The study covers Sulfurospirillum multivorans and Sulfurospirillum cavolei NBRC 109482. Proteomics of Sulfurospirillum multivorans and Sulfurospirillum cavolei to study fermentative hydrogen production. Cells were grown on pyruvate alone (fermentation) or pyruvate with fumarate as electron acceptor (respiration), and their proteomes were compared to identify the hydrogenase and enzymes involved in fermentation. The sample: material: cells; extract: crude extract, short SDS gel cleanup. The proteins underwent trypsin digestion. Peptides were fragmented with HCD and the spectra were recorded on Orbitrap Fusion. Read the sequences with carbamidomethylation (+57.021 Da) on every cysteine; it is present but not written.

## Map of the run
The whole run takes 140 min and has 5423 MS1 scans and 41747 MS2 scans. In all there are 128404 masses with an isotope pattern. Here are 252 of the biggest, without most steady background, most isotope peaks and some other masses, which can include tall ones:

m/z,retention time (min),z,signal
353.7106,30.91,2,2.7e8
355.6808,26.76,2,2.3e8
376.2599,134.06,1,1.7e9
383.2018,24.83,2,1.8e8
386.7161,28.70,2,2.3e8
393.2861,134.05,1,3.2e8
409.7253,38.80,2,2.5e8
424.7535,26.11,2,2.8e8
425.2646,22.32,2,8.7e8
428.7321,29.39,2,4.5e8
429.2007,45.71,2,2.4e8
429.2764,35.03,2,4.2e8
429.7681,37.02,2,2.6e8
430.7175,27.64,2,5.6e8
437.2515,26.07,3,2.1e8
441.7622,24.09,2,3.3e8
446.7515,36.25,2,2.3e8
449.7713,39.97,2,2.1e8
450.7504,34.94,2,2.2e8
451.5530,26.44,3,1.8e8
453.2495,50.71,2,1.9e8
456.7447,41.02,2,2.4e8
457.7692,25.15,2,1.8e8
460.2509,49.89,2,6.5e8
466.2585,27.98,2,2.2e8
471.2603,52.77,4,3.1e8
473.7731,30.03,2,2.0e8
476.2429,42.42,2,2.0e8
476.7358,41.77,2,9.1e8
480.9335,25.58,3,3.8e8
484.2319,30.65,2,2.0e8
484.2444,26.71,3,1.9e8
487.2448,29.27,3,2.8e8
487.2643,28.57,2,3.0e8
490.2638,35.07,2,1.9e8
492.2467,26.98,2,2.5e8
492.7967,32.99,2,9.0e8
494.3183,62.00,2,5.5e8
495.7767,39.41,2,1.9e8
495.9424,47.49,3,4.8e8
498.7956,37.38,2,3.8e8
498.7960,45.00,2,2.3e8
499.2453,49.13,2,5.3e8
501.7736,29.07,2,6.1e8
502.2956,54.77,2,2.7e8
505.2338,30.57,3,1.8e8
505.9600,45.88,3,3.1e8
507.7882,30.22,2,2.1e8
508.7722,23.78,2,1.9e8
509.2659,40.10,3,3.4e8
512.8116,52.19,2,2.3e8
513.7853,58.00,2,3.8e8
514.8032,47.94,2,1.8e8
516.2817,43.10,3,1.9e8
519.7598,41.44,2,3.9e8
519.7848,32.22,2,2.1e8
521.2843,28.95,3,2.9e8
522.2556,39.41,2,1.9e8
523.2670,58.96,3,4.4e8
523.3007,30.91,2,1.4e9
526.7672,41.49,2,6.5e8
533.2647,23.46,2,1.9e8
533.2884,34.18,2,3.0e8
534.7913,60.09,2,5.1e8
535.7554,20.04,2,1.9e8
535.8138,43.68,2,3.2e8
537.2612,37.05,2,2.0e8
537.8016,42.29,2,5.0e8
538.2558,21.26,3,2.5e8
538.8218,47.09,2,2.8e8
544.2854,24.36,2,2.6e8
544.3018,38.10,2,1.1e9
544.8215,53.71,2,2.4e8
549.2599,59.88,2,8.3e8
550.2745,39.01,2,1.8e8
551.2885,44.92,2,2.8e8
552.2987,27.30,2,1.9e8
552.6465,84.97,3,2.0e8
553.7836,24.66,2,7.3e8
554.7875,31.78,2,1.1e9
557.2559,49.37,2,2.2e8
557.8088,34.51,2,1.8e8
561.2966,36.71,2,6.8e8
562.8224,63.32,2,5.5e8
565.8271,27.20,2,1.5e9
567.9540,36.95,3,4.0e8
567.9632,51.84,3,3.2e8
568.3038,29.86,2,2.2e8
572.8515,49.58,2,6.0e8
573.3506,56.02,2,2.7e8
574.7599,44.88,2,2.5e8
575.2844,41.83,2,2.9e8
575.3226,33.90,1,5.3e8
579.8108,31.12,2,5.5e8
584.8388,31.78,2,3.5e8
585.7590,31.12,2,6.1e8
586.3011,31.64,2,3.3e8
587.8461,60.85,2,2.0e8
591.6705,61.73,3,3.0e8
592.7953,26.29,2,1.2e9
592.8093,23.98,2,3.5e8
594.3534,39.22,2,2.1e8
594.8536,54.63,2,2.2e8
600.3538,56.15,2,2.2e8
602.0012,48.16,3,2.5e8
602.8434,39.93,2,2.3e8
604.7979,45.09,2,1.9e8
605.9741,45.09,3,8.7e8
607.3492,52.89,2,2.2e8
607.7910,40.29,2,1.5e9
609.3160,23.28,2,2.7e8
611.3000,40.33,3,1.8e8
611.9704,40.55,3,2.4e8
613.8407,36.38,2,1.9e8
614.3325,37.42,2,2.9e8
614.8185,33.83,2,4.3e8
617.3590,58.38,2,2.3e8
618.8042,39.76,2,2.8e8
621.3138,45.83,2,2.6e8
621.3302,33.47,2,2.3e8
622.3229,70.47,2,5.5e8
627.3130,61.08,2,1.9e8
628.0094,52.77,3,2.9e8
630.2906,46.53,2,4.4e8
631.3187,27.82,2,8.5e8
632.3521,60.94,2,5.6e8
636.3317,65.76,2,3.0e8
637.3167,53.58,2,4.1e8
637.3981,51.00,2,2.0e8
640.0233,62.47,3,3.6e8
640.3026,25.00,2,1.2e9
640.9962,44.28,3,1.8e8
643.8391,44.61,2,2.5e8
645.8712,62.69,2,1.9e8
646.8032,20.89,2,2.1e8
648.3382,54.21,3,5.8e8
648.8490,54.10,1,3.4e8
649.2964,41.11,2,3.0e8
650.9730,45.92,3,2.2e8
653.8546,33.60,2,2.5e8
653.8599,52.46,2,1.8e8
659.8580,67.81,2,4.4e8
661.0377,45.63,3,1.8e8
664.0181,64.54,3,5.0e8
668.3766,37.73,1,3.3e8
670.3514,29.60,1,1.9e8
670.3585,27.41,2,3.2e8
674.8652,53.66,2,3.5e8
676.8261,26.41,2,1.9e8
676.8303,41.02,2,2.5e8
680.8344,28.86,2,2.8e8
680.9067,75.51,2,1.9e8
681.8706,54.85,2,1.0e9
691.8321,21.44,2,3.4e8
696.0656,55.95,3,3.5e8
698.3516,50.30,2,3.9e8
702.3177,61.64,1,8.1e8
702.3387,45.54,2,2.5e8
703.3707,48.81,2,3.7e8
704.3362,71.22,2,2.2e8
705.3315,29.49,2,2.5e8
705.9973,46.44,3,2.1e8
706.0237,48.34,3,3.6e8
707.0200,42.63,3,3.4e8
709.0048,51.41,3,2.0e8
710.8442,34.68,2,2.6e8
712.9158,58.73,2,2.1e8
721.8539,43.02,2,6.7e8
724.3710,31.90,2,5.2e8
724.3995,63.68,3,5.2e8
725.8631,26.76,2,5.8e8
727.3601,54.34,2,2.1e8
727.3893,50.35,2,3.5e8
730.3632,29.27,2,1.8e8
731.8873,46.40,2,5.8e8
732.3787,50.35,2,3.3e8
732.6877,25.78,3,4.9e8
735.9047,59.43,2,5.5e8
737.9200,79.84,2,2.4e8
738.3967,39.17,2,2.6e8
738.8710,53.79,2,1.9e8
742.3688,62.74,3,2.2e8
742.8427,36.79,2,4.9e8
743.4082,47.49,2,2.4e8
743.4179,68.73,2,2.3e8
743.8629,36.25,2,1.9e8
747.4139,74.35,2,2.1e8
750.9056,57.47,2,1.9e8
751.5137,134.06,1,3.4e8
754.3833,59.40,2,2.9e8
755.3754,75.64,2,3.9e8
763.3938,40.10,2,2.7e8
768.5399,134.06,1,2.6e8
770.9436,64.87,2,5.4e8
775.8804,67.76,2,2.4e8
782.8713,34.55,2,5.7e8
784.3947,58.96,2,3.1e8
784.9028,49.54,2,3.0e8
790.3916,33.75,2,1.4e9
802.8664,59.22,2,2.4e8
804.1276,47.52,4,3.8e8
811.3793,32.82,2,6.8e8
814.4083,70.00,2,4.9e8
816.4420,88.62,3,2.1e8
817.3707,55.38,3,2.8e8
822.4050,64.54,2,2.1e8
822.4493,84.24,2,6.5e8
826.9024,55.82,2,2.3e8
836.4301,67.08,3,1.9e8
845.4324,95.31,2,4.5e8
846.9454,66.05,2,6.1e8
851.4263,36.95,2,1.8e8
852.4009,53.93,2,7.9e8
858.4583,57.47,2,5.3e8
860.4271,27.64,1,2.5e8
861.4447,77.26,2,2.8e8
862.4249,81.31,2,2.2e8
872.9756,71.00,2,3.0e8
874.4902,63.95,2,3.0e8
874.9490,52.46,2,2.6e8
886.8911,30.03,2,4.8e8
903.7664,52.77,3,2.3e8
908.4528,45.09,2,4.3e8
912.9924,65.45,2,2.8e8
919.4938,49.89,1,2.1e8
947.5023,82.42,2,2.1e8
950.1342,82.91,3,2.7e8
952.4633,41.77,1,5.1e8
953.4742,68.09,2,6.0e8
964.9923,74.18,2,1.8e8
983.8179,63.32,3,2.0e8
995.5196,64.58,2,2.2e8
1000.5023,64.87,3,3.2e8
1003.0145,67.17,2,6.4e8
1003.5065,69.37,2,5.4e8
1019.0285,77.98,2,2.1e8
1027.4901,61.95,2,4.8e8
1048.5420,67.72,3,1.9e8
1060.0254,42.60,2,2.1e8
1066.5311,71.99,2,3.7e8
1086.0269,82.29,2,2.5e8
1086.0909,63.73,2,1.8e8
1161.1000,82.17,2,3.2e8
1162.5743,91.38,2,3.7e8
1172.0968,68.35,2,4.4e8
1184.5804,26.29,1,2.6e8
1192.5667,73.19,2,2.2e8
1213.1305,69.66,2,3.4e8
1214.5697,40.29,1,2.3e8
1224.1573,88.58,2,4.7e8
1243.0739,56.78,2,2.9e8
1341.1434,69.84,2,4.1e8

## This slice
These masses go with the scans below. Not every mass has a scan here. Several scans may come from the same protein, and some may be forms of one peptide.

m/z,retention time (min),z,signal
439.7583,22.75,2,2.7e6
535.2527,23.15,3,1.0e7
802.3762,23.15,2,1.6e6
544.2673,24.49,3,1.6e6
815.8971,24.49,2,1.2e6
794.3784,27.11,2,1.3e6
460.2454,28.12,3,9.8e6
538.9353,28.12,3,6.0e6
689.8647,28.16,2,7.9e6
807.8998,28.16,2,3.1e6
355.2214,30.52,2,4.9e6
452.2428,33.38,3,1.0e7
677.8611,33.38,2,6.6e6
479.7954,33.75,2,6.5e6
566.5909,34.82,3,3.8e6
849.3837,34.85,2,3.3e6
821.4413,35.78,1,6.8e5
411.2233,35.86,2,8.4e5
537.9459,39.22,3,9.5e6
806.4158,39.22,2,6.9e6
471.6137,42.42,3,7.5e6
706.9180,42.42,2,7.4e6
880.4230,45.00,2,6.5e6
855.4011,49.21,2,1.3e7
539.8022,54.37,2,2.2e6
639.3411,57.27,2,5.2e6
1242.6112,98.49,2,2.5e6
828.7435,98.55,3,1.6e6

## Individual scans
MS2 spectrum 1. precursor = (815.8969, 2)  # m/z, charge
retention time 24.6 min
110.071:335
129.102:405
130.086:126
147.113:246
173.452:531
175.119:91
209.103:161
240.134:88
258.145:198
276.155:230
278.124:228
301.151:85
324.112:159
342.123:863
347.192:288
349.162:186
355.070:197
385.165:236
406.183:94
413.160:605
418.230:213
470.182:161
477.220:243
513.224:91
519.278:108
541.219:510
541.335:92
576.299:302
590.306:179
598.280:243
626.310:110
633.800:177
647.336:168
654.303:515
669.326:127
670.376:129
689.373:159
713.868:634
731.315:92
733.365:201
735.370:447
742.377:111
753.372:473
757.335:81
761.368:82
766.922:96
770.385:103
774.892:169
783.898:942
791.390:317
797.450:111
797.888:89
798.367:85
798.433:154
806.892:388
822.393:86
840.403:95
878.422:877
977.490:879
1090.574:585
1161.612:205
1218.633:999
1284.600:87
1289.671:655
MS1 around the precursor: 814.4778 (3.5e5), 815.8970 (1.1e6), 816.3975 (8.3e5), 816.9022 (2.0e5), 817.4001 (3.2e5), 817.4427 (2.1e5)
Peaks accounted for: [(110.071, "H immonium"), (129.102, "y1-H2O"), (130.086, "y1-NH3"), (147.113, "y1"), (209.103, "internal HA"), (258.145, "y2-H2O"), (276.155, "y2"), (278.124, "b3-CH4SO"), (301.151, "internal AGTA"), (324.112, "b3-H2O"), (342.123, "b3"), (347.192, "y3"), (349.162, "b4-CH4SO"), (385.165, "a4"), (406.183, "b5-CH4SO"), (413.160, "b4"), (418.230, "y4"), (470.182, "b5"), (477.220, "b6-CH4SO"), (513.224, "a6"), (519.278, "y5"), (541.219, "b6"), (576.299, "y6"), (590.306, "b7-CH4SO"), (598.280, "b14-H2O²⁺"), (626.310, "a7"), (633.800, "b15-H2O²⁺"), (647.336, "y7"), (654.303, "b7"), (689.373, "b8-CH4SO"), (713.868, "y16²⁺"), (742.377, "y17²⁺"), (753.372, "b8"), (783.898, "parent-CH4SO²⁺"), (791.390, "y9"), (806.892, "parent-H2O²⁺"), (822.393, "b9-H2O"), (840.403, "b9"), (878.422, "y10"), (977.490, "y11"), (1090.574, "y12"), (1161.612, "y13"), (1218.633, "y14"), (1284.600, "b15"), (1289.671, "y15")]
Match: M[Oxidation]GHAGAIVSGSAGTAAEK
Assignment confidence: 99%
Protein: Succinate--CoA ligase [ADP-forming] subunit alpha (sucD, A0AA86AN73)

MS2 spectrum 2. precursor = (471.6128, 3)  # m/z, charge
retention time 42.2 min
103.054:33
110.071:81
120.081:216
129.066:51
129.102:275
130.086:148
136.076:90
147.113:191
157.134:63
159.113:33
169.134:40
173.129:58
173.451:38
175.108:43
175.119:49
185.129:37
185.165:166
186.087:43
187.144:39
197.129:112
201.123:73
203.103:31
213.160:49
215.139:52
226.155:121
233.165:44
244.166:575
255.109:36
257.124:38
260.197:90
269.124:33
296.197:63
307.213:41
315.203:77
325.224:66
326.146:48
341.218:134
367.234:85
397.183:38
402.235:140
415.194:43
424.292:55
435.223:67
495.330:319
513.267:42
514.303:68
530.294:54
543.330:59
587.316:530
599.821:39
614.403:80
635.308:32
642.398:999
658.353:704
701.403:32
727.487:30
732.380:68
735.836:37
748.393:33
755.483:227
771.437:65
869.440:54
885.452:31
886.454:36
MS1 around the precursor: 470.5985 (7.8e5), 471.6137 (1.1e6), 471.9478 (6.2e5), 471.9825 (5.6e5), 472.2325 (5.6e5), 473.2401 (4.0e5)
Peaks accounted for: [(120.081, "F immonium"), (129.066, "internal AG"), (129.102, "y1-H2O"), (130.086, "y1-NH3"), (147.113, "y1"), (157.134, "internal IA-CO"), (169.134, "internal PV-CO"), (185.129, "internal IA"), (186.087, "internal GQ"), (197.129, "internal PV"), (226.155, "b2"), (244.166, "y2"), (257.124, "internal AGQ"), (296.197, "internal PVV"), (307.213, "b3-H2O"), (315.203, "y3"), (325.224, "b3"), (367.234, "internal PVVA"), (402.235, "y4"), (424.292, "b4"), (495.330, "b5"), (513.267, "y5-NH3"), (514.303, "internal PVVAF"), (530.294, "y5"), (587.316, "y6"), (614.403, "a6"), (642.398, "b6"), (658.353, "y7"), (727.487, "a7"), (755.483, "b7"), (771.437, "y8")]
Match: KPVVAFIAGQSAPK
Assignment confidence: 99%
Protein: Succinate--CoA ligase [ADP-forming] subunit alpha (sucD, A0AA86AN73)

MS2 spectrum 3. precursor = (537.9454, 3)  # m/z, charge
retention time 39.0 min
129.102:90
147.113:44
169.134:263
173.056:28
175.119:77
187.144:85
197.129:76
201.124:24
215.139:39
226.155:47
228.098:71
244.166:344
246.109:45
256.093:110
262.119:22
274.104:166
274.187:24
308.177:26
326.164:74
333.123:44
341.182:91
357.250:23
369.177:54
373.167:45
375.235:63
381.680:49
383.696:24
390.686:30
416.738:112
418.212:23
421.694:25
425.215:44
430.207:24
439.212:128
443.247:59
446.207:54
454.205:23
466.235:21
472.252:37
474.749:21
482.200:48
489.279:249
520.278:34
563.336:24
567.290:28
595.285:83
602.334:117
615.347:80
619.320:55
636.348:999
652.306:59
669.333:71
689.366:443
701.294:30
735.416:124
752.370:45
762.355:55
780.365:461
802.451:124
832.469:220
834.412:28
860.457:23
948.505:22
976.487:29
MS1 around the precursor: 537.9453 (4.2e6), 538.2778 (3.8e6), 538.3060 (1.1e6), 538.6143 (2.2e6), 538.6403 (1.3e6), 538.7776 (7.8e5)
Peaks accounted for: [(169.134, "internal PV-CO"), (175.119, "y1"), (197.129, "internal PV"), (201.124, "internal TV"), (262.119, "internal FN"), (274.187, "y2"), (375.235, "y3"), (381.680, "b8-H2O²⁺"), (390.686, "b8²⁺"), (416.738, "y7²⁺"), (430.207, "b9-H2O²⁺"), (439.212, "b9²⁺"), (454.205, "a5"), (472.252, "y4-NH3"), (482.200, "b5"), (489.279, "y4"), (567.290, "a6"), (595.285, "b6"), (619.320, "y5-NH3"), (636.348, "y5"), (652.306, "b7"), (735.416, "y6"), (752.370, "a8"), (762.355, "b8-H2O"), (780.365, "b8"), (832.469, "y7"), (976.487, "b10")]
Match: GGTEHLGQPVFNTVR
Assignment confidence: 99%
Protein: Succinate--CoA ligase [ADP-forming] subunit alpha (sucD, A0AA86AN73)

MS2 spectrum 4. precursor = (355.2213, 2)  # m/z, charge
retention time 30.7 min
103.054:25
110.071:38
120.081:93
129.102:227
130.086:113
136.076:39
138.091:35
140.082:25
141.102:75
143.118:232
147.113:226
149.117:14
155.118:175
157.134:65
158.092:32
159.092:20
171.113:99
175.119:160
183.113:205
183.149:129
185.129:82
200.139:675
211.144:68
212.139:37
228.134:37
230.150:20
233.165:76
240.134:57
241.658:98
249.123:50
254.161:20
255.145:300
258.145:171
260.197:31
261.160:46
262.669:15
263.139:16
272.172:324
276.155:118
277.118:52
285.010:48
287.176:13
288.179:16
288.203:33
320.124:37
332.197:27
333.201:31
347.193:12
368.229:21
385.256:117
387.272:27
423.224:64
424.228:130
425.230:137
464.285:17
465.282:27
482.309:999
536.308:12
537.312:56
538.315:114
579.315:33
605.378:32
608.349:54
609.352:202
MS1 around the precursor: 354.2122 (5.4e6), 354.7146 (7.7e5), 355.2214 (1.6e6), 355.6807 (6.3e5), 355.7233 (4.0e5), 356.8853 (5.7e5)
Peaks accounted for: -
Match: no confident match

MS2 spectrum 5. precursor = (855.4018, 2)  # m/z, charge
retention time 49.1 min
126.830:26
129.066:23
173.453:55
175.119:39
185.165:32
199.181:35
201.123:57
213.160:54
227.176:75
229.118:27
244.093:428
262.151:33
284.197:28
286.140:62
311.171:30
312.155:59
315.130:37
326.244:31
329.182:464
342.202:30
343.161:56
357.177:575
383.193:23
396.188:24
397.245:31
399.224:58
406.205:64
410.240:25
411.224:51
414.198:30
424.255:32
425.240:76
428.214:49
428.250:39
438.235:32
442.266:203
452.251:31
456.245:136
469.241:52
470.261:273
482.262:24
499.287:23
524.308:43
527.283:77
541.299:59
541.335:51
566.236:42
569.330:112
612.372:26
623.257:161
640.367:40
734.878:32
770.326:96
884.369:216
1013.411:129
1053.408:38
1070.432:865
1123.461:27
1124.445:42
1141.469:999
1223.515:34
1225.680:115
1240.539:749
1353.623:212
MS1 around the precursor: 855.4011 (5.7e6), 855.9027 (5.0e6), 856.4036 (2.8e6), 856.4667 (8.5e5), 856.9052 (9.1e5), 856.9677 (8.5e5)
Peaks accounted for: [(129.066, "b2"), (175.119, "y1"), (185.165, "internal IV-CO"), (199.181, "internal II-CO"), (201.123, "internal DI-CO"), (213.160, "internal IV"), (227.176, "internal II"), (229.118, "internal DI"), (244.093, "b3"), (262.151, "y2"), (284.197, "internal IVA"), (286.140, "internal GDI"), (326.244, "internal IIV"), (329.182, "a4"), (342.202, "internal DII"), (357.177, "b4"), (399.224, "internal GDII"), (406.205, "y4"), (442.266, "a5"), (452.251, "b5-H2O"), (470.261, "b5"), (541.335, "a6"), (566.236, "y5"), (569.330, "b6"), (612.372, "a7"), (623.257, "y6"), (640.367, "b7"), (770.326, "y7"), (884.369, "y8"), (1013.411, "y9"), (1053.408, "y10-NH3"), (1070.432, "y10"), (1123.461, "y11-H2O"), (1124.445, "y11-NH3"), (1141.469, "y11"), (1223.515, "y12-NH3"), (1240.539, "y12"), (1353.623, "y13")]
Match: AGDIIVAGENFGCGSSR
Assignment confidence: 99%
Protein: 3-isopropylmalate dehydratase small subunit (leuD2, A0AA86E078)

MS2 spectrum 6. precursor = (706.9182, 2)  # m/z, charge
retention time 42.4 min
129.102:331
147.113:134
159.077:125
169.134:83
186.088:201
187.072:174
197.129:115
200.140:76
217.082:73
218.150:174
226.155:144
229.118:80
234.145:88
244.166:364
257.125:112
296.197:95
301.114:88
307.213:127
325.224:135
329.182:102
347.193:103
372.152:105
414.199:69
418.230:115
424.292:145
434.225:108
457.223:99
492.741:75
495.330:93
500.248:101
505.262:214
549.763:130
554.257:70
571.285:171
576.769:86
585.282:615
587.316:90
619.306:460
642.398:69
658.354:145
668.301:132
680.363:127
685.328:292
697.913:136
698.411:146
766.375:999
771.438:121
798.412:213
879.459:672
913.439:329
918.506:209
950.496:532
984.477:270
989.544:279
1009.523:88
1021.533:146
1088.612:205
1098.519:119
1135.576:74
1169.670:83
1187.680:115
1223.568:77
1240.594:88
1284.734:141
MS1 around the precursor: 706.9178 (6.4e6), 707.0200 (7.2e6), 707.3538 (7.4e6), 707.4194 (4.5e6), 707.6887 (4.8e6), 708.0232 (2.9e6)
Same neutral mass as scan 2, at another charge and at about the same time. Shared peaks include scan 2's b4, b5, b6, y1, y2, y6, y7 and y8.
Peaks accounted for: [(129.102, "y1-H2O"), (147.113, "y1"), (226.155, "b2"), (244.166, "y2"), (257.125, "internal AGQ"), (296.197, "internal PVV"), (307.213, "b3-H2O"), (325.224, "b3"), (424.292, "b4"), (495.330, "b5"), (587.316, "y6"), (642.398, "b6"), (658.354, "y7"), (697.913, "parent-H2O²⁺"), (698.411, "parent-NH3²⁺"), (771.438, "y8"), (918.506, "y9"), (989.544, "y10"), (1088.612, "y11"), (1169.670, "b12"), (1187.680, "y12"), (1284.734, "y13")]
Match: KPVVAFIAGQSAPK
Assignment confidence: 99%
Protein: Succinate--CoA ligase [ADP-forming] subunit alpha (sucD, A0AA86AN73)
Probable co-eluting peptide: KDQQANIDANAALFNSAEAK, charge 3, m/z 707.02; its peaks: y2 218.150, y3 347.193, y4 418.230, b4 500.248, y5 505.262, b5 571.285, y6 619.306, b6 685.328, y7 766.375, b7 798.412, y8 879.459, b8 913.439, y9 950.496, b9 984.477, y10 1021.533, b10 1098.519, y11 1135.576, b12 1240.594

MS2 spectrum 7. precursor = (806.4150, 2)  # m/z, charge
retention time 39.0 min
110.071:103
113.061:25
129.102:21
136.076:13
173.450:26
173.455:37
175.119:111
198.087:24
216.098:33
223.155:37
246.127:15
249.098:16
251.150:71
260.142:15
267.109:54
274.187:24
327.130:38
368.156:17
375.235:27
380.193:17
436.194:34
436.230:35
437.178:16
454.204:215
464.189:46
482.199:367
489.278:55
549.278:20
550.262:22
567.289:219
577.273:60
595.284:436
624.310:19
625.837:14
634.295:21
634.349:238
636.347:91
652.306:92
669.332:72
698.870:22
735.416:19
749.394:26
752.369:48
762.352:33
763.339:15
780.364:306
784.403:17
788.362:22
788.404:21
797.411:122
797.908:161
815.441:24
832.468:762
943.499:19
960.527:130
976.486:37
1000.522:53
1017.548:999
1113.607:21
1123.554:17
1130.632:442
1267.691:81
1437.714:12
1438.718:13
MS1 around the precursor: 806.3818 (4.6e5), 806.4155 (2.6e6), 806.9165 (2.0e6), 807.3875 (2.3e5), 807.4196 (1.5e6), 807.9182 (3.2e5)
The same neutral mass as scan 3, at another charge and at about the same time. Shared peaks include scan 3's b10, y1, y2, y3, y4, y5, y6 and y7.
Peaks accounted for: [(110.071, "H immonium"), (175.119, "y1"), (198.087, "b3-H2O"), (216.098, "b3"), (223.155, "internal HL-CO"), (249.098, "internal EH-H2O"), (251.150, "internal HL"), (267.109, "internal EH"), (274.187, "y2"), (327.130, "b4-H2O"), (368.156, "internal TEH"), (375.235, "y3"), (380.193, "internal EHL"), (436.230, "internal HLGQ"), (454.204, "a5"), (464.189, "b5-H2O"), (482.199, "b5"), (489.278, "y4"), (567.289, "a6"), (577.273, "b6-H2O"), (595.284, "b6"), (624.310, "a7"), (625.837, "y11-NH3²⁺"), (634.295, "b7-H2O"), (634.349, "y11²⁺"), (636.347, "y5"), (652.306, "b7"), (698.870, "y12²⁺"), (735.416, "y6"), (749.394, "y13²⁺"), (752.369, "a8"), (762.352, "b8-H2O"), (763.339, "b8-NH3"), (780.364, "b8"), (797.411, "parent-H2O²⁺"), (797.908, "parent-NH3²⁺"), (815.441, "y7-NH3"), (832.468, "y7"), (943.499, "y8-NH3"), (960.527, "y8"), (976.486, "b10"), (1000.522, "y9-NH3"), (1017.548, "y9"), (1113.607, "y10-NH3"), (1123.554, "b11"), (1130.632, "y10"), (1267.691, "y11"), (1437.714, "b14"), (1438.718, "b14 iso1")]
Match: GGTEHLGQPVFNTVR
Assignment confidence: 99%
Protein: Succinate--CoA ligase [ADP-forming] subunit alpha (sucD, A0AA86AN73)

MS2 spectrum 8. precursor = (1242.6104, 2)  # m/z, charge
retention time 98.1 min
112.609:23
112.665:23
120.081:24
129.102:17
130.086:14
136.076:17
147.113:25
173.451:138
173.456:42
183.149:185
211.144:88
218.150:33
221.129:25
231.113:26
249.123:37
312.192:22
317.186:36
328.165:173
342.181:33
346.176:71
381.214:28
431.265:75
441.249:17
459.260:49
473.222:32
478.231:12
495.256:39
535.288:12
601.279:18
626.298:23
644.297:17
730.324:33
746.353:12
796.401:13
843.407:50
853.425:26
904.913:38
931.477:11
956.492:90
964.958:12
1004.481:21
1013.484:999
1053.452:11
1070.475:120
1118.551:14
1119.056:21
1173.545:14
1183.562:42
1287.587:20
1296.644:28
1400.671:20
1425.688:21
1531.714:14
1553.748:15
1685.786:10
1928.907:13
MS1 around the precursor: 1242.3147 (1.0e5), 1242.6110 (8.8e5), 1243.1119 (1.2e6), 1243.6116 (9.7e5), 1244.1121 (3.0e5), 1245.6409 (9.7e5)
Peaks accounted for: [(120.081, "F immonium"), (129.102, "y1-H2O"), (130.086, "y1-NH3"), (136.076, "Y immonium"), (147.113, "y1"), (183.149, "internal PI-CO"), (211.144, "internal PI"), (218.150, "y2"), (221.129, "a2"), (231.113, "b2-H2O"), (249.123, "b2"), (312.192, "internal TPI"), (328.165, "b3-H2O"), (342.181, "internal PPF"), (346.176, "b3"), (381.214, "y3"), (431.265, "a4"), (441.249, "b4-H2O"), (459.260, "b4"), (473.222, "internal PPFM"), (478.231, "y4-NH3"), (495.256, "y4"), (601.279, "internal PPFMQ"), (626.298, "y5"), (730.324, "internal PPFMQE"), (746.353, "internal PFMQEL"), (796.401, "y7"), (853.425, "y8"), (931.477, "b8"), (964.958, "y17²⁺"), (1004.481, "y18-H2O²⁺"), (1013.484, "y18²⁺"), (1053.452, "y10-NH3"), (1070.475, "y10"), (1118.551, "y20²⁺"), (1119.056, "y20²⁺ iso1"), (1183.562, "y11"), (1296.644, "y12"), (1425.688, "y13"), (1553.748, "y14"), (1928.907, "y17")]
Match: FTPIPPFMQELIGCGGLMNYAK
Assignment confidence: 99%
Protein: 3-isopropylmalate dehydratase small subunit (leuD2, A0AA86E078)

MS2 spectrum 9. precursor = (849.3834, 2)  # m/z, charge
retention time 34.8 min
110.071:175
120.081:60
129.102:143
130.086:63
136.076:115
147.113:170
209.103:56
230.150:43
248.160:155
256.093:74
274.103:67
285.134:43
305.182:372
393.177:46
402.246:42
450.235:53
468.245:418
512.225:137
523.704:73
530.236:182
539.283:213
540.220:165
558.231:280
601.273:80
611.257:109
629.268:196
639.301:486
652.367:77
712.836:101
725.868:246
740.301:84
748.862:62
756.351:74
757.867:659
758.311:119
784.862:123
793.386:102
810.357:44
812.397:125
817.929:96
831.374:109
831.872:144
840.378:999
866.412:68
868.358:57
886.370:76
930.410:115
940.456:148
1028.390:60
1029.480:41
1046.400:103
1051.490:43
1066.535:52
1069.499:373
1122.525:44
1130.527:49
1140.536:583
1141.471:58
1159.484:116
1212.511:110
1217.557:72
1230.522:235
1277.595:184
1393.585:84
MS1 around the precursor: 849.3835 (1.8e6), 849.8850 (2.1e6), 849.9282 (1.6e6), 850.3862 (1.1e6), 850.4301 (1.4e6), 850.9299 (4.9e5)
Peaks accounted for: [(110.071, "H immonium"), (120.081, "F immonium"), (129.102, "y1-H2O"), (130.086, "y1-NH3"), (136.076, "Y immonium"), (147.113, "y1"), (209.103, "internal HA"), (230.150, "y2-H2O"), (248.160, "y2"), (256.093, "b3-H2O"), (274.103, "b3"), (285.134, "internal FH"), (305.182, "y3"), (393.177, "internal AYGT"), (450.235, "y4-H2O"), (468.245, "y4"), (523.704, "b9²⁺"), (530.236, "a5"), (539.283, "y5"), (540.220, "b5-H2O"), (558.231, "b5"), (601.273, "a6"), (611.257, "b6-H2O"), (629.268, "b6"), (639.301, "y11²⁺"), (652.367, "y6"), (712.836, "y12²⁺"), (740.301, "b7-H2O"), (756.351, "y13²⁺"), (758.311, "b7"), (784.862, "y14²⁺"), (812.397, "y7"), (840.378, "parent-H2O²⁺"), (868.358, "b8-H2O"), (886.370, "b8"), (940.456, "y8"), (1028.390, "b9-H2O"), (1046.400, "b9"), (1051.490, "y9-H2O"), (1069.499, "y9"), (1122.525, "y10-H2O"), (1140.536, "y10"), (1141.471, "b10-H2O"), (1159.484, "b10"), (1212.511, "b11-H2O"), (1230.522, "b11"), (1277.595, "y11"), (1393.585, "b12")]
Match: EGSFHAEQCLAYGTK
Assignment confidence: 99%
Protein: Succinate--CoA ligase [ADP-forming] subunit alpha (sucD, A0AA86AN73)

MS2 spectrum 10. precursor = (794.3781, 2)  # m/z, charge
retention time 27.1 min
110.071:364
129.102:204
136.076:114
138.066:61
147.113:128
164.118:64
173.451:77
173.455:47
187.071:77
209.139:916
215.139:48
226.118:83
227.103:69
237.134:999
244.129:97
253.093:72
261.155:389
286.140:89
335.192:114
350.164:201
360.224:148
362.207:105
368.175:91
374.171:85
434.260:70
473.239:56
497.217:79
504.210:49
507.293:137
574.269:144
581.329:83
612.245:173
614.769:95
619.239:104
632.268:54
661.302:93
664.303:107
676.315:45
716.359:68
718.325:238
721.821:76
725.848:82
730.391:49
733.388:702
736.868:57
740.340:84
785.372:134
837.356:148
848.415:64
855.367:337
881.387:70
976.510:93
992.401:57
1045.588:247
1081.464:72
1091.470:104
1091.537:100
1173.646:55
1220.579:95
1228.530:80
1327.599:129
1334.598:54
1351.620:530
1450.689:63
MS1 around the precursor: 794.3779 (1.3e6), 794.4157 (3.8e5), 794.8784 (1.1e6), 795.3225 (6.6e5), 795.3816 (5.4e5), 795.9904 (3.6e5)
Peaks accounted for: [(110.071, "H immonium"), (129.102, "y1-H2O"), (147.113, "y1"), (209.139, "a2"), (227.103, "internal PE"), (237.134, "b2"), (244.129, "y2-NH3"), (261.155, "y2"), (350.164, "b3-H2O"), (360.224, "y3"), (368.175, "b3"), (374.171, "internal PEF"), (473.239, "internal PEFV"), (497.217, "b4"), (504.210, "internal MEDK"), (507.293, "y4"), (612.245, "b5"), (614.769, "b10²⁺"), (664.303, "b11²⁺"), (676.315, "y11²⁺"), (716.359, "y6-NH3"), (725.848, "y12²⁺"), (733.388, "y6"), (740.340, "b6"), (785.372, "parent-H2O²⁺"), (837.356, "b7-H2O"), (848.415, "y7"), (855.367, "b7"), (976.510, "y8"), (1081.464, "b9"), (1091.537, "y9"), (1220.579, "y10"), (1228.530, "b10"), (1327.599, "b11"), (1334.598, "y11-NH3"), (1351.620, "y11"), (1450.689, "y12")]
Match: HVMEDKDPEFVNK
Assignment confidence: 99%
Protein: 3-isopropylmalate dehydratase small subunit (leuD2, A0AA86E078)
Probable co-eluting peptide: GGGGGGYGSGGSSYGSGGGSYGSGGGGGGGR, charge 3, m/z 795.32; its peaks: y8 574.269, y9 661.302, y10 718.325, y11 881.387

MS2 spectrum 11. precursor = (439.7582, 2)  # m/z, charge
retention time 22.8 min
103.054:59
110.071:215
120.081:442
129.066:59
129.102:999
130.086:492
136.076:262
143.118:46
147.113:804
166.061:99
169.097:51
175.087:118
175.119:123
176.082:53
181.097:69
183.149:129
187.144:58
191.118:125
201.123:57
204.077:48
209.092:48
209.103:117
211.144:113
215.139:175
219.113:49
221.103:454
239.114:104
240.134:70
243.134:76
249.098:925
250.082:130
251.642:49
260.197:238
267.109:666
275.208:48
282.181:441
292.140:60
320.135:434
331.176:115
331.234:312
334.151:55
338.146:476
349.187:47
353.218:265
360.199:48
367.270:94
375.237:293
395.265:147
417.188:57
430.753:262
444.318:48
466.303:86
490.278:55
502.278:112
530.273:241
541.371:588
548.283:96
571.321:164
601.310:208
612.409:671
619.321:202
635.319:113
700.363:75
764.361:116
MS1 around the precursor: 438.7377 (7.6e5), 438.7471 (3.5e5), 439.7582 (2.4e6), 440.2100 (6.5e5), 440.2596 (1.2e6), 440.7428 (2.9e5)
Peaks accounted for: [(110.071, "H immonium"), (129.102, "y1-H2O"), (130.086, "y1-NH3"), (147.113, "y1"), (169.097, "internal AP"), (183.149, "internal PI-CO"), (209.103, "internal HA"), (211.144, "internal PI"), (239.114, "a2"), (249.098, "b2-H2O"), (260.197, "y2"), (267.109, "b2"), (282.181, "internal API"), (320.135, "b3-H2O"), (331.234, "y3"), (338.146, "b3"), (353.218, "internal APIA"), (375.237, "y7²⁺"), (395.265, "internal PIAL"), (417.188, "b4-H2O"), (430.753, "parent-H2O²⁺"), (444.318, "y4"), (530.273, "b5-H2O"), (541.371, "y5"), (548.283, "b5"), (601.310, "b6-H2O"), (612.409, "y6"), (619.321, "b6")]
Match: EHAPIALK
Assignment confidence: 99%
Protein: 3-isopropylmalate dehydratase small subunit (leuD2, A0AA86E078)

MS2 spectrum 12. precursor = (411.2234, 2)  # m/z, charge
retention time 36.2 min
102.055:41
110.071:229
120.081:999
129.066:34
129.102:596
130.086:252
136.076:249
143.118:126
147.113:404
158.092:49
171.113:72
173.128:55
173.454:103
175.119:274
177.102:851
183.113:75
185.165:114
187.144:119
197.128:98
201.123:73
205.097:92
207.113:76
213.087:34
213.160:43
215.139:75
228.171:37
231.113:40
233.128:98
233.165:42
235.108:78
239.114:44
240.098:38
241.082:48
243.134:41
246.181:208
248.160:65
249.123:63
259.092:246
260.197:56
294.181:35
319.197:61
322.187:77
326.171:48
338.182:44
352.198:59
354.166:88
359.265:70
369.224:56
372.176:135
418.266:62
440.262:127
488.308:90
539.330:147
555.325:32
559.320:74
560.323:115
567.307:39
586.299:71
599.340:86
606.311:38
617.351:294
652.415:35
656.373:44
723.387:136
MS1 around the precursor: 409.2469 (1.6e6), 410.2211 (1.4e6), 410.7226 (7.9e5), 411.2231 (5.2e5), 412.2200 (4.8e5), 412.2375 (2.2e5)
Peaks accounted for: [(102.055, "E immonium"), (120.081, "F immonium"), (129.102, "y1-H2O"), (130.086, "y1-NH3"), (147.113, "y1"), (177.102, "a2"), (185.165, "internal IV-CO"), (205.097, "b2"), (213.160, "internal IV"), (215.139, "internal EI-CO"), (228.171, "y2-H2O"), (241.082, "internal EE-H2O"), (243.134, "internal EI"), (246.181, "y2"), (259.092, "internal EE"), (354.166, "internal EEI-H2O"), (359.265, "y3"), (372.176, "internal EEI"), (488.308, "y4"), (599.340, "y5-H2O"), (617.351, "y5")]
Match: GFEEIVK
Assignment confidence: 99%
Protein: Uncharacterized protein (SMUL_1843, A0AA86DYE0)

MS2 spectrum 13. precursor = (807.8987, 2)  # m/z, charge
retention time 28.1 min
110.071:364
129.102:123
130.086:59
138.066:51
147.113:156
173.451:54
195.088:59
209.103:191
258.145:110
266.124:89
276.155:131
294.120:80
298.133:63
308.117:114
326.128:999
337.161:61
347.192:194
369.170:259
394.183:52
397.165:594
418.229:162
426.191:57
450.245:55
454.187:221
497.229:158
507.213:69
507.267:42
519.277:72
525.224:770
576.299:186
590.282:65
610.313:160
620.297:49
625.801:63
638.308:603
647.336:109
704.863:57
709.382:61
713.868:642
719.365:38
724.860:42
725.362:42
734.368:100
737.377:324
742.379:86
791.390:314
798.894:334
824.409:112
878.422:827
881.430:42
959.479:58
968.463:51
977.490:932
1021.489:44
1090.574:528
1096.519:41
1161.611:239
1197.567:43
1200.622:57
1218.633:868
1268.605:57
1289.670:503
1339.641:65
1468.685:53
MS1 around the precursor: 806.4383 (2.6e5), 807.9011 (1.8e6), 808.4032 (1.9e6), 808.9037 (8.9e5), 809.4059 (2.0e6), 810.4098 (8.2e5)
Relative to scan 1, this peptide measures about 16.00 Da lighter. Recurring here: scan 1's y10, y11, y12, y13, y14, y15, y16²⁺ and y17²⁺. Moved by the same mass: scan 1's b3 to 326.128, b4 to 397.165, b5 to 454.187, b6 to 525.224, b7 to 638.308.
Peaks accounted for: [(110.071, "H immonium"), (129.102, "y1-H2O"), (130.086, "y1-NH3"), (147.113, "y1"), (195.088, "internal GH"), (209.103, "internal HA"), (258.145, "y2-H2O"), (266.124, "internal GHA"), (276.155, "y2"), (298.133, "a3"), (308.117, "b3-H2O"), (326.128, "b3"), (337.161, "internal HAGA"), (347.192, "y3"), (369.170, "a4"), (397.165, "b4"), (418.229, "y4"), (426.191, "a5"), (454.187, "b5"), (497.229, "a6"), (507.213, "b6-H2O"), (519.277, "y5"), (525.224, "b6"), (576.299, "y6"), (590.282, "b14-H2O²⁺"), (610.313, "a7"), (620.297, "b7-H2O"), (625.801, "b15-H2O²⁺"), (638.308, "b7"), (647.336, "y7"), (704.863, "y16-H2O²⁺"), (709.382, "a8"), (713.868, "y16²⁺"), (719.365, "b8-H2O"), (734.368, "y8"), (737.377, "b8"), (742.379, "y17²⁺"), (791.390, "y9"), (798.894, "parent-H2O²⁺"), (824.409, "b9"), (878.422, "y10"), (881.430, "b10"), (959.479, "y11-H2O"), (968.463, "b11"), (977.490, "y11"), (1021.489, "b12-H2O"), (1090.574, "y12"), (1096.519, "b13"), (1161.611, "y13"), (1197.567, "b14"), (1200.622, "y14-H2O"), (1218.633, "y14"), (1268.605, "b15"), (1289.670, "y15"), (1339.641, "b16"), (1468.685, "b17")]
Match: MGHAGAIVSGSAGTAAEK
Assignment confidence: 99%
Protein: Succinate--CoA ligase [ADP-forming] subunit alpha (sucD, A0AA86AN73)

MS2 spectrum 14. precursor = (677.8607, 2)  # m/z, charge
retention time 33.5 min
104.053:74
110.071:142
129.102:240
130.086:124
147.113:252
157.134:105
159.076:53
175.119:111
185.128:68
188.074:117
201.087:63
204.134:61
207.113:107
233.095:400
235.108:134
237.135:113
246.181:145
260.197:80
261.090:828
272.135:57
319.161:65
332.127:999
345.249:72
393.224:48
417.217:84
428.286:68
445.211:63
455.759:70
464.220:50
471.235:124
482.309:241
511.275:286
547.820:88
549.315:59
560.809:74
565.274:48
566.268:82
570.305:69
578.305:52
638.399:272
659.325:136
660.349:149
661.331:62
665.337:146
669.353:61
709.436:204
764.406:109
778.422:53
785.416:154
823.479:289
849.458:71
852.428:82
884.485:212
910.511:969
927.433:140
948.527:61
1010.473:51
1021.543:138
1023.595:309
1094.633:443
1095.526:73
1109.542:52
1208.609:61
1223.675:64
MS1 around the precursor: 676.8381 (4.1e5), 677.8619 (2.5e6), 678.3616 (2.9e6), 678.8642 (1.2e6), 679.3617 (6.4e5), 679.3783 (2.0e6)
Peaks accounted for: [(104.053, "M immonium"), (110.071, "H immonium"), (129.102, "y1-H2O"), (130.086, "y1-NH3"), (147.113, "y1"), (157.134, "internal AL-CO"), (185.128, "internal AL"), (201.087, "internal EA"), (233.095, "a2"), (237.135, "internal VH"), (246.181, "y2"), (261.090, "b2"), (332.127, "b3"), (345.249, "y3"), (393.224, "internal GVHV"), (417.217, "a4"), (445.211, "b4"), (455.759, "y9²⁺"), (482.309, "y4"), (547.820, "y11²⁺"), (638.399, "y6"), (669.353, "parent-NH3²⁺"), (709.436, "y7"), (823.479, "y8"), (910.511, "y9"), (1010.473, "b10"), (1023.595, "y10"), (1094.633, "y11"), (1109.542, "b11"), (1208.609, "b12"), (1223.675, "y12")]
Match: MEALSNAGVHVVK
Assignment confidence: 99%
Protein: Succinate--CoA ligase [ADP-forming] subunit alpha (sucD, A0AA86AN73)

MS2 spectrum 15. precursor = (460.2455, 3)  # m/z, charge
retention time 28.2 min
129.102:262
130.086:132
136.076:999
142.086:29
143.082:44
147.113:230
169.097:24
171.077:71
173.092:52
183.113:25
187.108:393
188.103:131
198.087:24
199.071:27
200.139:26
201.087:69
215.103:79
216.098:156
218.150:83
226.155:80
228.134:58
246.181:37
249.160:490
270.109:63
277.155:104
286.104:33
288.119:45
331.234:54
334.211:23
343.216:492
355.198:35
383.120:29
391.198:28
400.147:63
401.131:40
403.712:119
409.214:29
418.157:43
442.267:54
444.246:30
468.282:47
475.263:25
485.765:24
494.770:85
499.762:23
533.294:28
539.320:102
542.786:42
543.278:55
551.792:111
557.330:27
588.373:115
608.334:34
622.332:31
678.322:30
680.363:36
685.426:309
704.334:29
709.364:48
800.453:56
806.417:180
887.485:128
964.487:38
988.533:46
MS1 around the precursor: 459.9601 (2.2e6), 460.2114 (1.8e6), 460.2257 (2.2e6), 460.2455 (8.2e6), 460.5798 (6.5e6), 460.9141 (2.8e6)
Peaks accounted for: [(129.102, "y1-H2O"), (130.086, "y1-NH3"), (136.076, "Y immonium"), (147.113, "y1"), (188.103, "internal NT-CO"), (198.087, "internal NT-H2O"), (200.139, "y2-H2O"), (216.098, "internal NT"), (218.150, "y2"), (226.155, "internal PK"), (228.134, "internal LN"), (249.160, "a2"), (277.155, "b2"), (331.234, "y3"), (334.211, "y6-H2O²⁺"), (343.216, "y6²⁺"), (355.198, "internal PKE"), (391.198, "b3"), (418.157, "internal NTSD"), (442.267, "y4-H2O"), (444.246, "y8²⁺"), (468.282, "internal PKEL"), (485.765, "y9-H2O²⁺"), (494.770, "y9²⁺"), (539.320, "internal PKELA"), (542.786, "y10-H2O²⁺"), (543.278, "y10-NH3²⁺"), (551.792, "y10²⁺"), (588.373, "y5"), (608.334, "y11²⁺"), (685.426, "y6"), (800.453, "y7"), (887.485, "y8"), (988.533, "y9")]
Match: YLNTSDPKELAK
Assignment confidence: 99%
Protein: 3-isopropylmalate dehydratase small subunit (leuD2, A0AA86E078)

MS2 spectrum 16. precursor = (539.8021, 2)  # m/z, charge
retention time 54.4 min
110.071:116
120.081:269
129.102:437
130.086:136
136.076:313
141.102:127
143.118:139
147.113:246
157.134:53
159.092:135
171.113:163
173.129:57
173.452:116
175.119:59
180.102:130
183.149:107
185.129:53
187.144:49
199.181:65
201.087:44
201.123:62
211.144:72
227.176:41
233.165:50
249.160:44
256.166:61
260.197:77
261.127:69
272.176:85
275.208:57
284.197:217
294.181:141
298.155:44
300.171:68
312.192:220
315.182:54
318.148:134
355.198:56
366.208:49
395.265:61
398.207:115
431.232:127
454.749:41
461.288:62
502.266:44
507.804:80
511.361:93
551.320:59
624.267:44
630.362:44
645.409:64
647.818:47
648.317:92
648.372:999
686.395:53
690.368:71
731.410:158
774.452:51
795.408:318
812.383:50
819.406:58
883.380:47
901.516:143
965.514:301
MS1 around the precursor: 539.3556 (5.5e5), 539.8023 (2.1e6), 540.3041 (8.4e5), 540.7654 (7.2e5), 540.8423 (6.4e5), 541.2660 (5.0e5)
Peaks accounted for: [(120.081, "F immonium"), (129.102, "y1-H2O"), (130.086, "y1-NH3"), (143.118, "a2"), (147.113, "y1"), (171.113, "b2"), (173.129, "internal SI-CO"), (201.123, "internal SI"), (261.127, "internal IM[Oxidation]"), (284.197, "b3"), (294.181, "y2"), (318.148, "internal GIM[Oxidation]"), (355.198, "internal PGSI"), (366.208, "y7-CH4SO²⁺"), (398.207, "y7²⁺"), (431.232, "b4"), (454.749, "y8²⁺"), (502.266, "internal PGSIF"), (507.804, "parent-CH4SO²⁺"), (551.320, "y5"), (630.362, "y6-H2O"), (648.372, "y6"), (731.410, "y7-CH4SO"), (795.408, "y7"), (901.516, "y9-CH4SO"), (965.514, "y9")]
Match: IGIM[Oxidation]PGSIFK
Assignment confidence: 99%
Protein: Succinate--CoA ligase [ADP-forming] subunit alpha (sucD, A0AA86AN73)

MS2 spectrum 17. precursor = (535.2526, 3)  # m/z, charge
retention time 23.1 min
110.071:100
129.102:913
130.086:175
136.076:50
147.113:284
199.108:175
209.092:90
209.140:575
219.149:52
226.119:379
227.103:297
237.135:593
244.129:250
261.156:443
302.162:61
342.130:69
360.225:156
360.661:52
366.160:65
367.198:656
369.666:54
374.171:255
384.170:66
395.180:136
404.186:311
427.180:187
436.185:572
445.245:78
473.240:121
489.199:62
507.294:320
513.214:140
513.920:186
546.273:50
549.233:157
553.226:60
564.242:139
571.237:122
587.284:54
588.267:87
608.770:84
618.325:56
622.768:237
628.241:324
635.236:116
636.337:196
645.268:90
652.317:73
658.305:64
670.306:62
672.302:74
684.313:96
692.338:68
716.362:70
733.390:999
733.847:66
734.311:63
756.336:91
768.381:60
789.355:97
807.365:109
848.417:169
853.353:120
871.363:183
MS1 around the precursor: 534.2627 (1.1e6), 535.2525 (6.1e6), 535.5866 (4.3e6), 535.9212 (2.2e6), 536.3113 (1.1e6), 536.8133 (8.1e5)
Against scan 10, this peptide measures about 15.99 Da heavier. The peaks in common include that scan's b2, y1, y2, y3, y4, y6 and y7. Moved by the same mass: that scan's b3 to 384.170, b4 to 513.214, b5 to 628.241, b6 to 756.336, b7 to 871.363.
Peaks accounted for: [(110.071, "H immonium"), (129.102, "y1-H2O"), (130.086, "y1-NH3"), (147.113, "y1"), (199.108, "internal PE-CO"), (209.092, "internal PE-H2O"), (209.140, "a2"), (227.103, "internal PE"), (237.135, "b2"), (244.129, "y2-NH3"), (261.156, "y2"), (342.130, "internal DPE"), (360.225, "y3"), (366.160, "b3-H2O"), (367.198, "y6²⁺"), (369.666, "b6-H2O²⁺"), (374.171, "internal PEF"), (384.170, "b3"), (427.180, "b7-H2O²⁺"), (436.185, "b7²⁺"), (473.240, "internal PEFV"), (489.199, "internal DPEF"), (507.294, "y4"), (513.214, "b4"), (513.920, "parent-CH4SO³⁺"), (546.273, "y9²⁺"), (549.233, "b9²⁺"), (564.242, "b5-CH4SO"), (587.284, "internal PEFVN"), (618.325, "y5-H2O"), (622.768, "b10²⁺"), (628.241, "b5"), (636.337, "y5"), (652.317, "y11-CH4SO²⁺"), (672.302, "b11²⁺"), (684.313, "y11²⁺"), (692.338, "b6-CH4SO"), (716.362, "y6-NH3"), (733.390, "y6"), (733.847, "y12²⁺"), (756.336, "b6"), (807.365, "b7-CH4SO"), (848.417, "y7"), (853.353, "b7-H2O"), (871.363, "b7")]
Match: HVM[Oxidation]EDKDPEFVNK
Assignment confidence: 99%
Protein: 3-isopropylmalate dehydratase small subunit (leuD2, A0AA86E078)

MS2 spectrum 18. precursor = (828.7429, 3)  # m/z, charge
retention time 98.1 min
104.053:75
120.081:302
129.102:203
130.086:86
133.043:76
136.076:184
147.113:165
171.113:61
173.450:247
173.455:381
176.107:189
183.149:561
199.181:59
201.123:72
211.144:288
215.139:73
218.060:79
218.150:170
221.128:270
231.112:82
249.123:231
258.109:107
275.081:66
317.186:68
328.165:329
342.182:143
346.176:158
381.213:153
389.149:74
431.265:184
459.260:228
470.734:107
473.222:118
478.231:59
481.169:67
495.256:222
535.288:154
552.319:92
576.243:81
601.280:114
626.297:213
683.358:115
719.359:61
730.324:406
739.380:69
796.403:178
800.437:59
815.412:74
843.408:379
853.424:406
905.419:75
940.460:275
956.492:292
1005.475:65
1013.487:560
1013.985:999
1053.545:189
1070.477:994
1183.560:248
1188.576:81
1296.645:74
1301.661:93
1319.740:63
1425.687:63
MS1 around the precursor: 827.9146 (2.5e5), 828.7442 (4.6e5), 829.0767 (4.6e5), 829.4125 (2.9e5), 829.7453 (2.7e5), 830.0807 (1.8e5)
Same neutral mass as scan 8, at another charge and at about the same time. The peaks in common include scan 8's y5, y7, y8, y10, y11, y12, y13 and y18²⁺.
Peaks accounted for: [(104.053, "M immonium"), (120.081, "F immonium"), (129.102, "y1-H2O"), (130.086, "y1-NH3"), (133.043, "C(cam) immonium"), (136.076, "Y immonium"), (147.113, "y1"), (171.113, "internal IG"), (183.149, "internal PI-CO"), (201.123, "y2-NH3"), (211.144, "internal PI"), (218.060, "internal GC"), (218.150, "y2"), (221.128, "a2"), (231.112, "b2-H2O"), (249.123, "b2"), (258.109, "internal QE"), (275.081, "internal GCG"), (328.165, "b3-H2O"), (342.182, "internal PPF"), (346.176, "b3"), (381.213, "y3"), (389.149, "internal MQE"), (431.265, "a4"), (459.260, "b4"), (473.222, "internal PPFM"), (478.231, "y4-NH3"), (495.256, "y4"), (552.319, "internal PIPPF"), (601.280, "internal PPFMQ"), (626.297, "y5"), (683.358, "internal PIPPFM"), (730.324, "internal PPFMQE"), (739.380, "y6"), (796.403, "y7"), (800.437, "b7"), (853.424, "y8"), (1013.487, "y18²⁺"), (1013.985, "y18²⁺ iso1"), (1070.477, "y10"), (1183.560, "y11"), (1188.576, "b10"), (1296.645, "y12"), (1301.661, "b11"), (1425.687, "y13")]
Match: FTPIPPFMQELIGCGGLMNYAK
Assignment confidence: 99%
Protein: 3-isopropylmalate dehydratase small subunit (leuD2, A0AA86E078)

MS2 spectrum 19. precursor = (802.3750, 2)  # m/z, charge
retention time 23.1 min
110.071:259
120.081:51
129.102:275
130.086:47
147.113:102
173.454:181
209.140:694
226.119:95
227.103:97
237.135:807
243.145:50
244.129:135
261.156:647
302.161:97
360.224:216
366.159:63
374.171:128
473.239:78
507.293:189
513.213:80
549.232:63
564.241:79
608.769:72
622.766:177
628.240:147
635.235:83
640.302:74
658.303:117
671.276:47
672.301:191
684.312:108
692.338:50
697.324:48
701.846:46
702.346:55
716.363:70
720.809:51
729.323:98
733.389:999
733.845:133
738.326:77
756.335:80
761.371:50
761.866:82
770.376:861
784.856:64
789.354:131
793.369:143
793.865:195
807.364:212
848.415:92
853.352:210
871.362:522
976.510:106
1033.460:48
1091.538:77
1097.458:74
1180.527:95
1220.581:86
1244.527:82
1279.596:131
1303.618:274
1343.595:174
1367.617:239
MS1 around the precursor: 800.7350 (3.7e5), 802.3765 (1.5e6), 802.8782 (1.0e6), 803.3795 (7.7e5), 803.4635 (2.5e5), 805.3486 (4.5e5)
The same neutral mass as scan 17, in a different charge state and at about the same time. Shared peaks include that scan's y1, y2, y3, y4, y6, y7, y11²⁺ and y12²⁺.
Peaks accounted for: [(110.071, "H immonium"), (120.081, "F immonium"), (129.102, "y1-H2O"), (130.086, "y1-NH3"), (147.113, "y1"), (209.140, "a2"), (227.103, "internal PE"), (237.135, "b2"), (243.145, "y2-H2O"), (244.129, "y2-NH3"), (261.156, "y2"), (360.224, "y3"), (366.159, "b3-H2O"), (374.171, "internal PEF"), (473.239, "internal PEFV"), (507.293, "y4"), (513.213, "b4"), (549.232, "b9²⁺"), (564.241, "b5-CH4SO"), (622.766, "b10²⁺"), (628.240, "b5"), (672.301, "b11²⁺"), (684.312, "y11²⁺"), (692.338, "b6-CH4SO"), (701.846, "y12-CH4SO²⁺"), (702.346, "y12-CH4SO²⁺ iso1"), (716.363, "y6-NH3"), (720.809, "b12-NH3²⁺"), (729.323, "b12²⁺"), (733.389, "y6"), (733.845, "y12²⁺"), (738.326, "b6-H2O"), (756.335, "b6"), (770.376, "parent-CH4SO²⁺"), (793.369, "parent-H2O²⁺"), (793.865, "parent-NH3²⁺"), (807.364, "b7-CH4SO"), (848.415, "y7"), (853.352, "b7-H2O"), (871.362, "b7"), (976.510, "y8"), (1033.460, "b9-CH4SO"), (1091.538, "y9"), (1097.458, "b9"), (1180.527, "b10-CH4SO"), (1220.581, "y10"), (1244.527, "b10"), (1279.596, "b11-CH4SO"), (1303.618, "y11-CH4SO"), (1343.595, "b11"), (1367.617, "y11")]
Match: HVM[Oxidation]EDKDPEFVNK
Assignment confidence: 99%
Protein: 3-isopropylmalate dehydratase small subunit (leuD2, A0AA86E078)

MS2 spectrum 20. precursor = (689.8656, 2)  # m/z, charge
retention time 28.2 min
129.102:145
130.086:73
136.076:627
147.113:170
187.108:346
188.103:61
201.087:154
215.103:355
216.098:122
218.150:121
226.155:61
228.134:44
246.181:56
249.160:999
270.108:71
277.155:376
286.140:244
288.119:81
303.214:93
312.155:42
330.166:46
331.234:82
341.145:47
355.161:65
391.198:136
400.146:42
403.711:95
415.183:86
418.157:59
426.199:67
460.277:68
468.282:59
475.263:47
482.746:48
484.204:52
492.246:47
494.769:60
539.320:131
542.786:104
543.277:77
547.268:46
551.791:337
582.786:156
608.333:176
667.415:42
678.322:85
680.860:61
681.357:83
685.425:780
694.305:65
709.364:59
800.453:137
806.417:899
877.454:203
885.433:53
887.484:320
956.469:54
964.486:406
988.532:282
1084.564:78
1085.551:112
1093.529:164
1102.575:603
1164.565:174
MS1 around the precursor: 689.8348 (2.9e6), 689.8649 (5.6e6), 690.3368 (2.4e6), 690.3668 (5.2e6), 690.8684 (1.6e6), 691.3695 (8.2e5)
Same neutral mass as scan 15, at another charge and at about the same time. Shared peaks include scan 15's y3, y6, y7, y8, y9, y9²⁺, y10²⁺ and y11²⁺.
Peaks accounted for: [(129.102, "y1-H2O"), (130.086, "y1-NH3"), (136.076, "Y immonium"), (147.113, "y1"), (188.103, "internal NT-CO"), (216.098, "internal NT"), (218.150, "y2"), (226.155, "internal PK"), (228.134, "internal LN"), (249.160, "a2"), (277.155, "b2"), (331.234, "y3"), (391.198, "b3"), (418.157, "internal NTSD"), (460.277, "y4"), (468.282, "internal PKEL"), (492.246, "b4"), (494.769, "y9²⁺"), (539.320, "internal PKELA"), (542.786, "y10-H2O²⁺"), (543.277, "y10-NH3²⁺"), (551.791, "y10²⁺"), (608.333, "y11²⁺"), (667.415, "y6-H2O"), (680.860, "parent-H2O²⁺"), (681.357, "parent-NH3²⁺"), (685.425, "y6"), (694.305, "b6"), (800.453, "y7"), (887.484, "y8"), (988.532, "y9"), (1084.564, "y10-H2O"), (1085.551, "y10-NH3"), (1102.575, "y10")]
Match: YLNTSDPKELAK
Assignment confidence: 99%
Protein: 3-isopropylmalate dehydratase small subunit (leuD2, A0AA86E078)
Probable co-eluting peptide: DVAESAPSFGDRK, charge 2, m/z 689.83; its peaks: b2 215.103, b3 286.140, y2 303.214, b4 415.183, y4 475.263, y6 709.364, y7 806.417, y8 877.454, y9 964.486, y10 1093.529, y11 1164.565

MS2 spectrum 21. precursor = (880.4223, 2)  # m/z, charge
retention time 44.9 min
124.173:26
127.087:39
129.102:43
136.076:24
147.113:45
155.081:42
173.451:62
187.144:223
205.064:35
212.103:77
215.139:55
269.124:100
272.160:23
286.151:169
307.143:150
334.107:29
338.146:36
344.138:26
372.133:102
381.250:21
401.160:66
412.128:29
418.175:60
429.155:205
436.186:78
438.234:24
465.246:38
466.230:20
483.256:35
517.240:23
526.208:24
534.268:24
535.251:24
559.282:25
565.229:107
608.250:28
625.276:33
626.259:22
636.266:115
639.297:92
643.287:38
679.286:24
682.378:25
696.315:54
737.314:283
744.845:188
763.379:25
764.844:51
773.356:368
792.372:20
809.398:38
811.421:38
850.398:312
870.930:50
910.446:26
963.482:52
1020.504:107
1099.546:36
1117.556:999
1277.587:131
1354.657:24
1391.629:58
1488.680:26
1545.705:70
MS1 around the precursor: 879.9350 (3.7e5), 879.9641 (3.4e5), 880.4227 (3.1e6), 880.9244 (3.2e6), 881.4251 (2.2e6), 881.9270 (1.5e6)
Peaks accounted for: [(127.087, "internal GP-CO"), (129.102, "y1-H2O"), (147.113, "y1"), (155.081, "internal GP"), (187.144, "a2"), (212.103, "internal PN"), (215.139, "b2"), (269.124, "internal GPN"), (272.160, "b3"), (307.143, "y2"), (372.133, "internal PNC"), (381.250, "internal PGII"), (418.175, "y3-H2O"), (429.155, "internal GPNC"), (436.186, "y3"), (465.246, "b5-H2O"), (466.230, "b5-NH3"), (483.256, "b5"), (526.208, "internal PNCPG"), (559.282, "y10²⁺"), (565.229, "y4"), (625.276, "b6-H2O"), (626.259, "b6-NH3"), (636.266, "y5"), (639.297, "y11²⁺"), (643.287, "b6"), (696.315, "y12²⁺"), (737.314, "y6"), (744.845, "y13²⁺"), (764.844, "y14-NH3²⁺"), (773.356, "y14²⁺"), (850.398, "y7"), (910.446, "b9"), (963.482, "y8"), (1020.504, "y9"), (1099.546, "y10-H2O"), (1117.556, "y10"), (1277.587, "y11"), (1391.629, "y12"), (1488.680, "y13"), (1545.705, "y14")]
Match: TIGPNCPGIITAEECK
Assignment confidence: 99%
Protein: Succinate--CoA ligase [ADP-forming] subunit alpha (sucD, A0AA86AN73)

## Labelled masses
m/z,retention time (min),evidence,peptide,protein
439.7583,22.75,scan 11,EHAPIALK,leuD2
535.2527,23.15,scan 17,HVM[Oxidation]EDKDPEFVNK,leuD2
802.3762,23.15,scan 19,HVM[Oxidation]EDKDPEFVNK,leuD2
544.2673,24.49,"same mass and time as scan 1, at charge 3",M[Oxidation]GHAGAIVSGSAGTAAEK,sucD
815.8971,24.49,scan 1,M[Oxidation]GHAGAIVSGSAGTAAEK,sucD
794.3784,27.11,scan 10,HVMEDKDPEFVNK,leuD2
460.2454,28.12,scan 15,YLNTSDPKELAK,leuD2
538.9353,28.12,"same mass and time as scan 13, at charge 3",MGHAGAIVSGSAGTAAEK,sucD
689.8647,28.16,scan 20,YLNTSDPKELAK,leuD2
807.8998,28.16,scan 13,MGHAGAIVSGSAGTAAEK,sucD
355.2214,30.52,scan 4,unknown,-
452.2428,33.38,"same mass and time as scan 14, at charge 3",MEALSNAGVHVVK,sucD
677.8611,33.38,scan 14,MEALSNAGVHVVK,sucD
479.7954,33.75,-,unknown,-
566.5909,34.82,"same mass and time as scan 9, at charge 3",EGSFHAEQCLAYGTK,sucD
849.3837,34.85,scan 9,EGSFHAEQCLAYGTK,sucD
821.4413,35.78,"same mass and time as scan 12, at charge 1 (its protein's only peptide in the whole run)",GFEEIVK,Uncharacterized protein (A0AA86DYE0) (rests on one peptide)
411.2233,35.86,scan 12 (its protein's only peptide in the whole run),GFEEIVK,Uncharacterized protein (A0AA86DYE0) (rests on one peptide)
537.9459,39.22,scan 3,GGTEHLGQPVFNTVR,sucD
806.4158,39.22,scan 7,GGTEHLGQPVFNTVR,sucD
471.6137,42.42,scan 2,KPVVAFIAGQSAPK,sucD
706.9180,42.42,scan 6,KPVVAFIAGQSAPK,sucD
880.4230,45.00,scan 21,TIGPNCPGIITAEECK,sucD
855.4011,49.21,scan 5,AGDIIVAGENFGCGSSR,leuD2
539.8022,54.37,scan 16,IGIM[Oxidation]PGSIFK,sucD
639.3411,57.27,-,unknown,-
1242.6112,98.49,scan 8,FTPIPPFMQELIGCGGLMNYAK,leuD2
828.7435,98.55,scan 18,FTPIPPFMQELIGCGGLMNYAK,leuD2

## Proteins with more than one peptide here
- Scans 1, 2, 3, 6, 7, 9, 13, 14, 16 and 21: 7 peptides of Succinate--CoA ligase [ADP-forming] subunit alpha (sucD, A0AA86AN73). These scans cover residues 20-34, 44-58, 119-144, 228-241 and 245-275 of its 290 residues.
- Scans 5, 8, 10, 11, 15, 17, 18, 19 and 20: 5 peptides of 3-isopropylmalate dehydratase small subunit (leuD2, A0AA86E078). These scans cover residues 25-49, 52-76 and 136-157 of its 162 residues.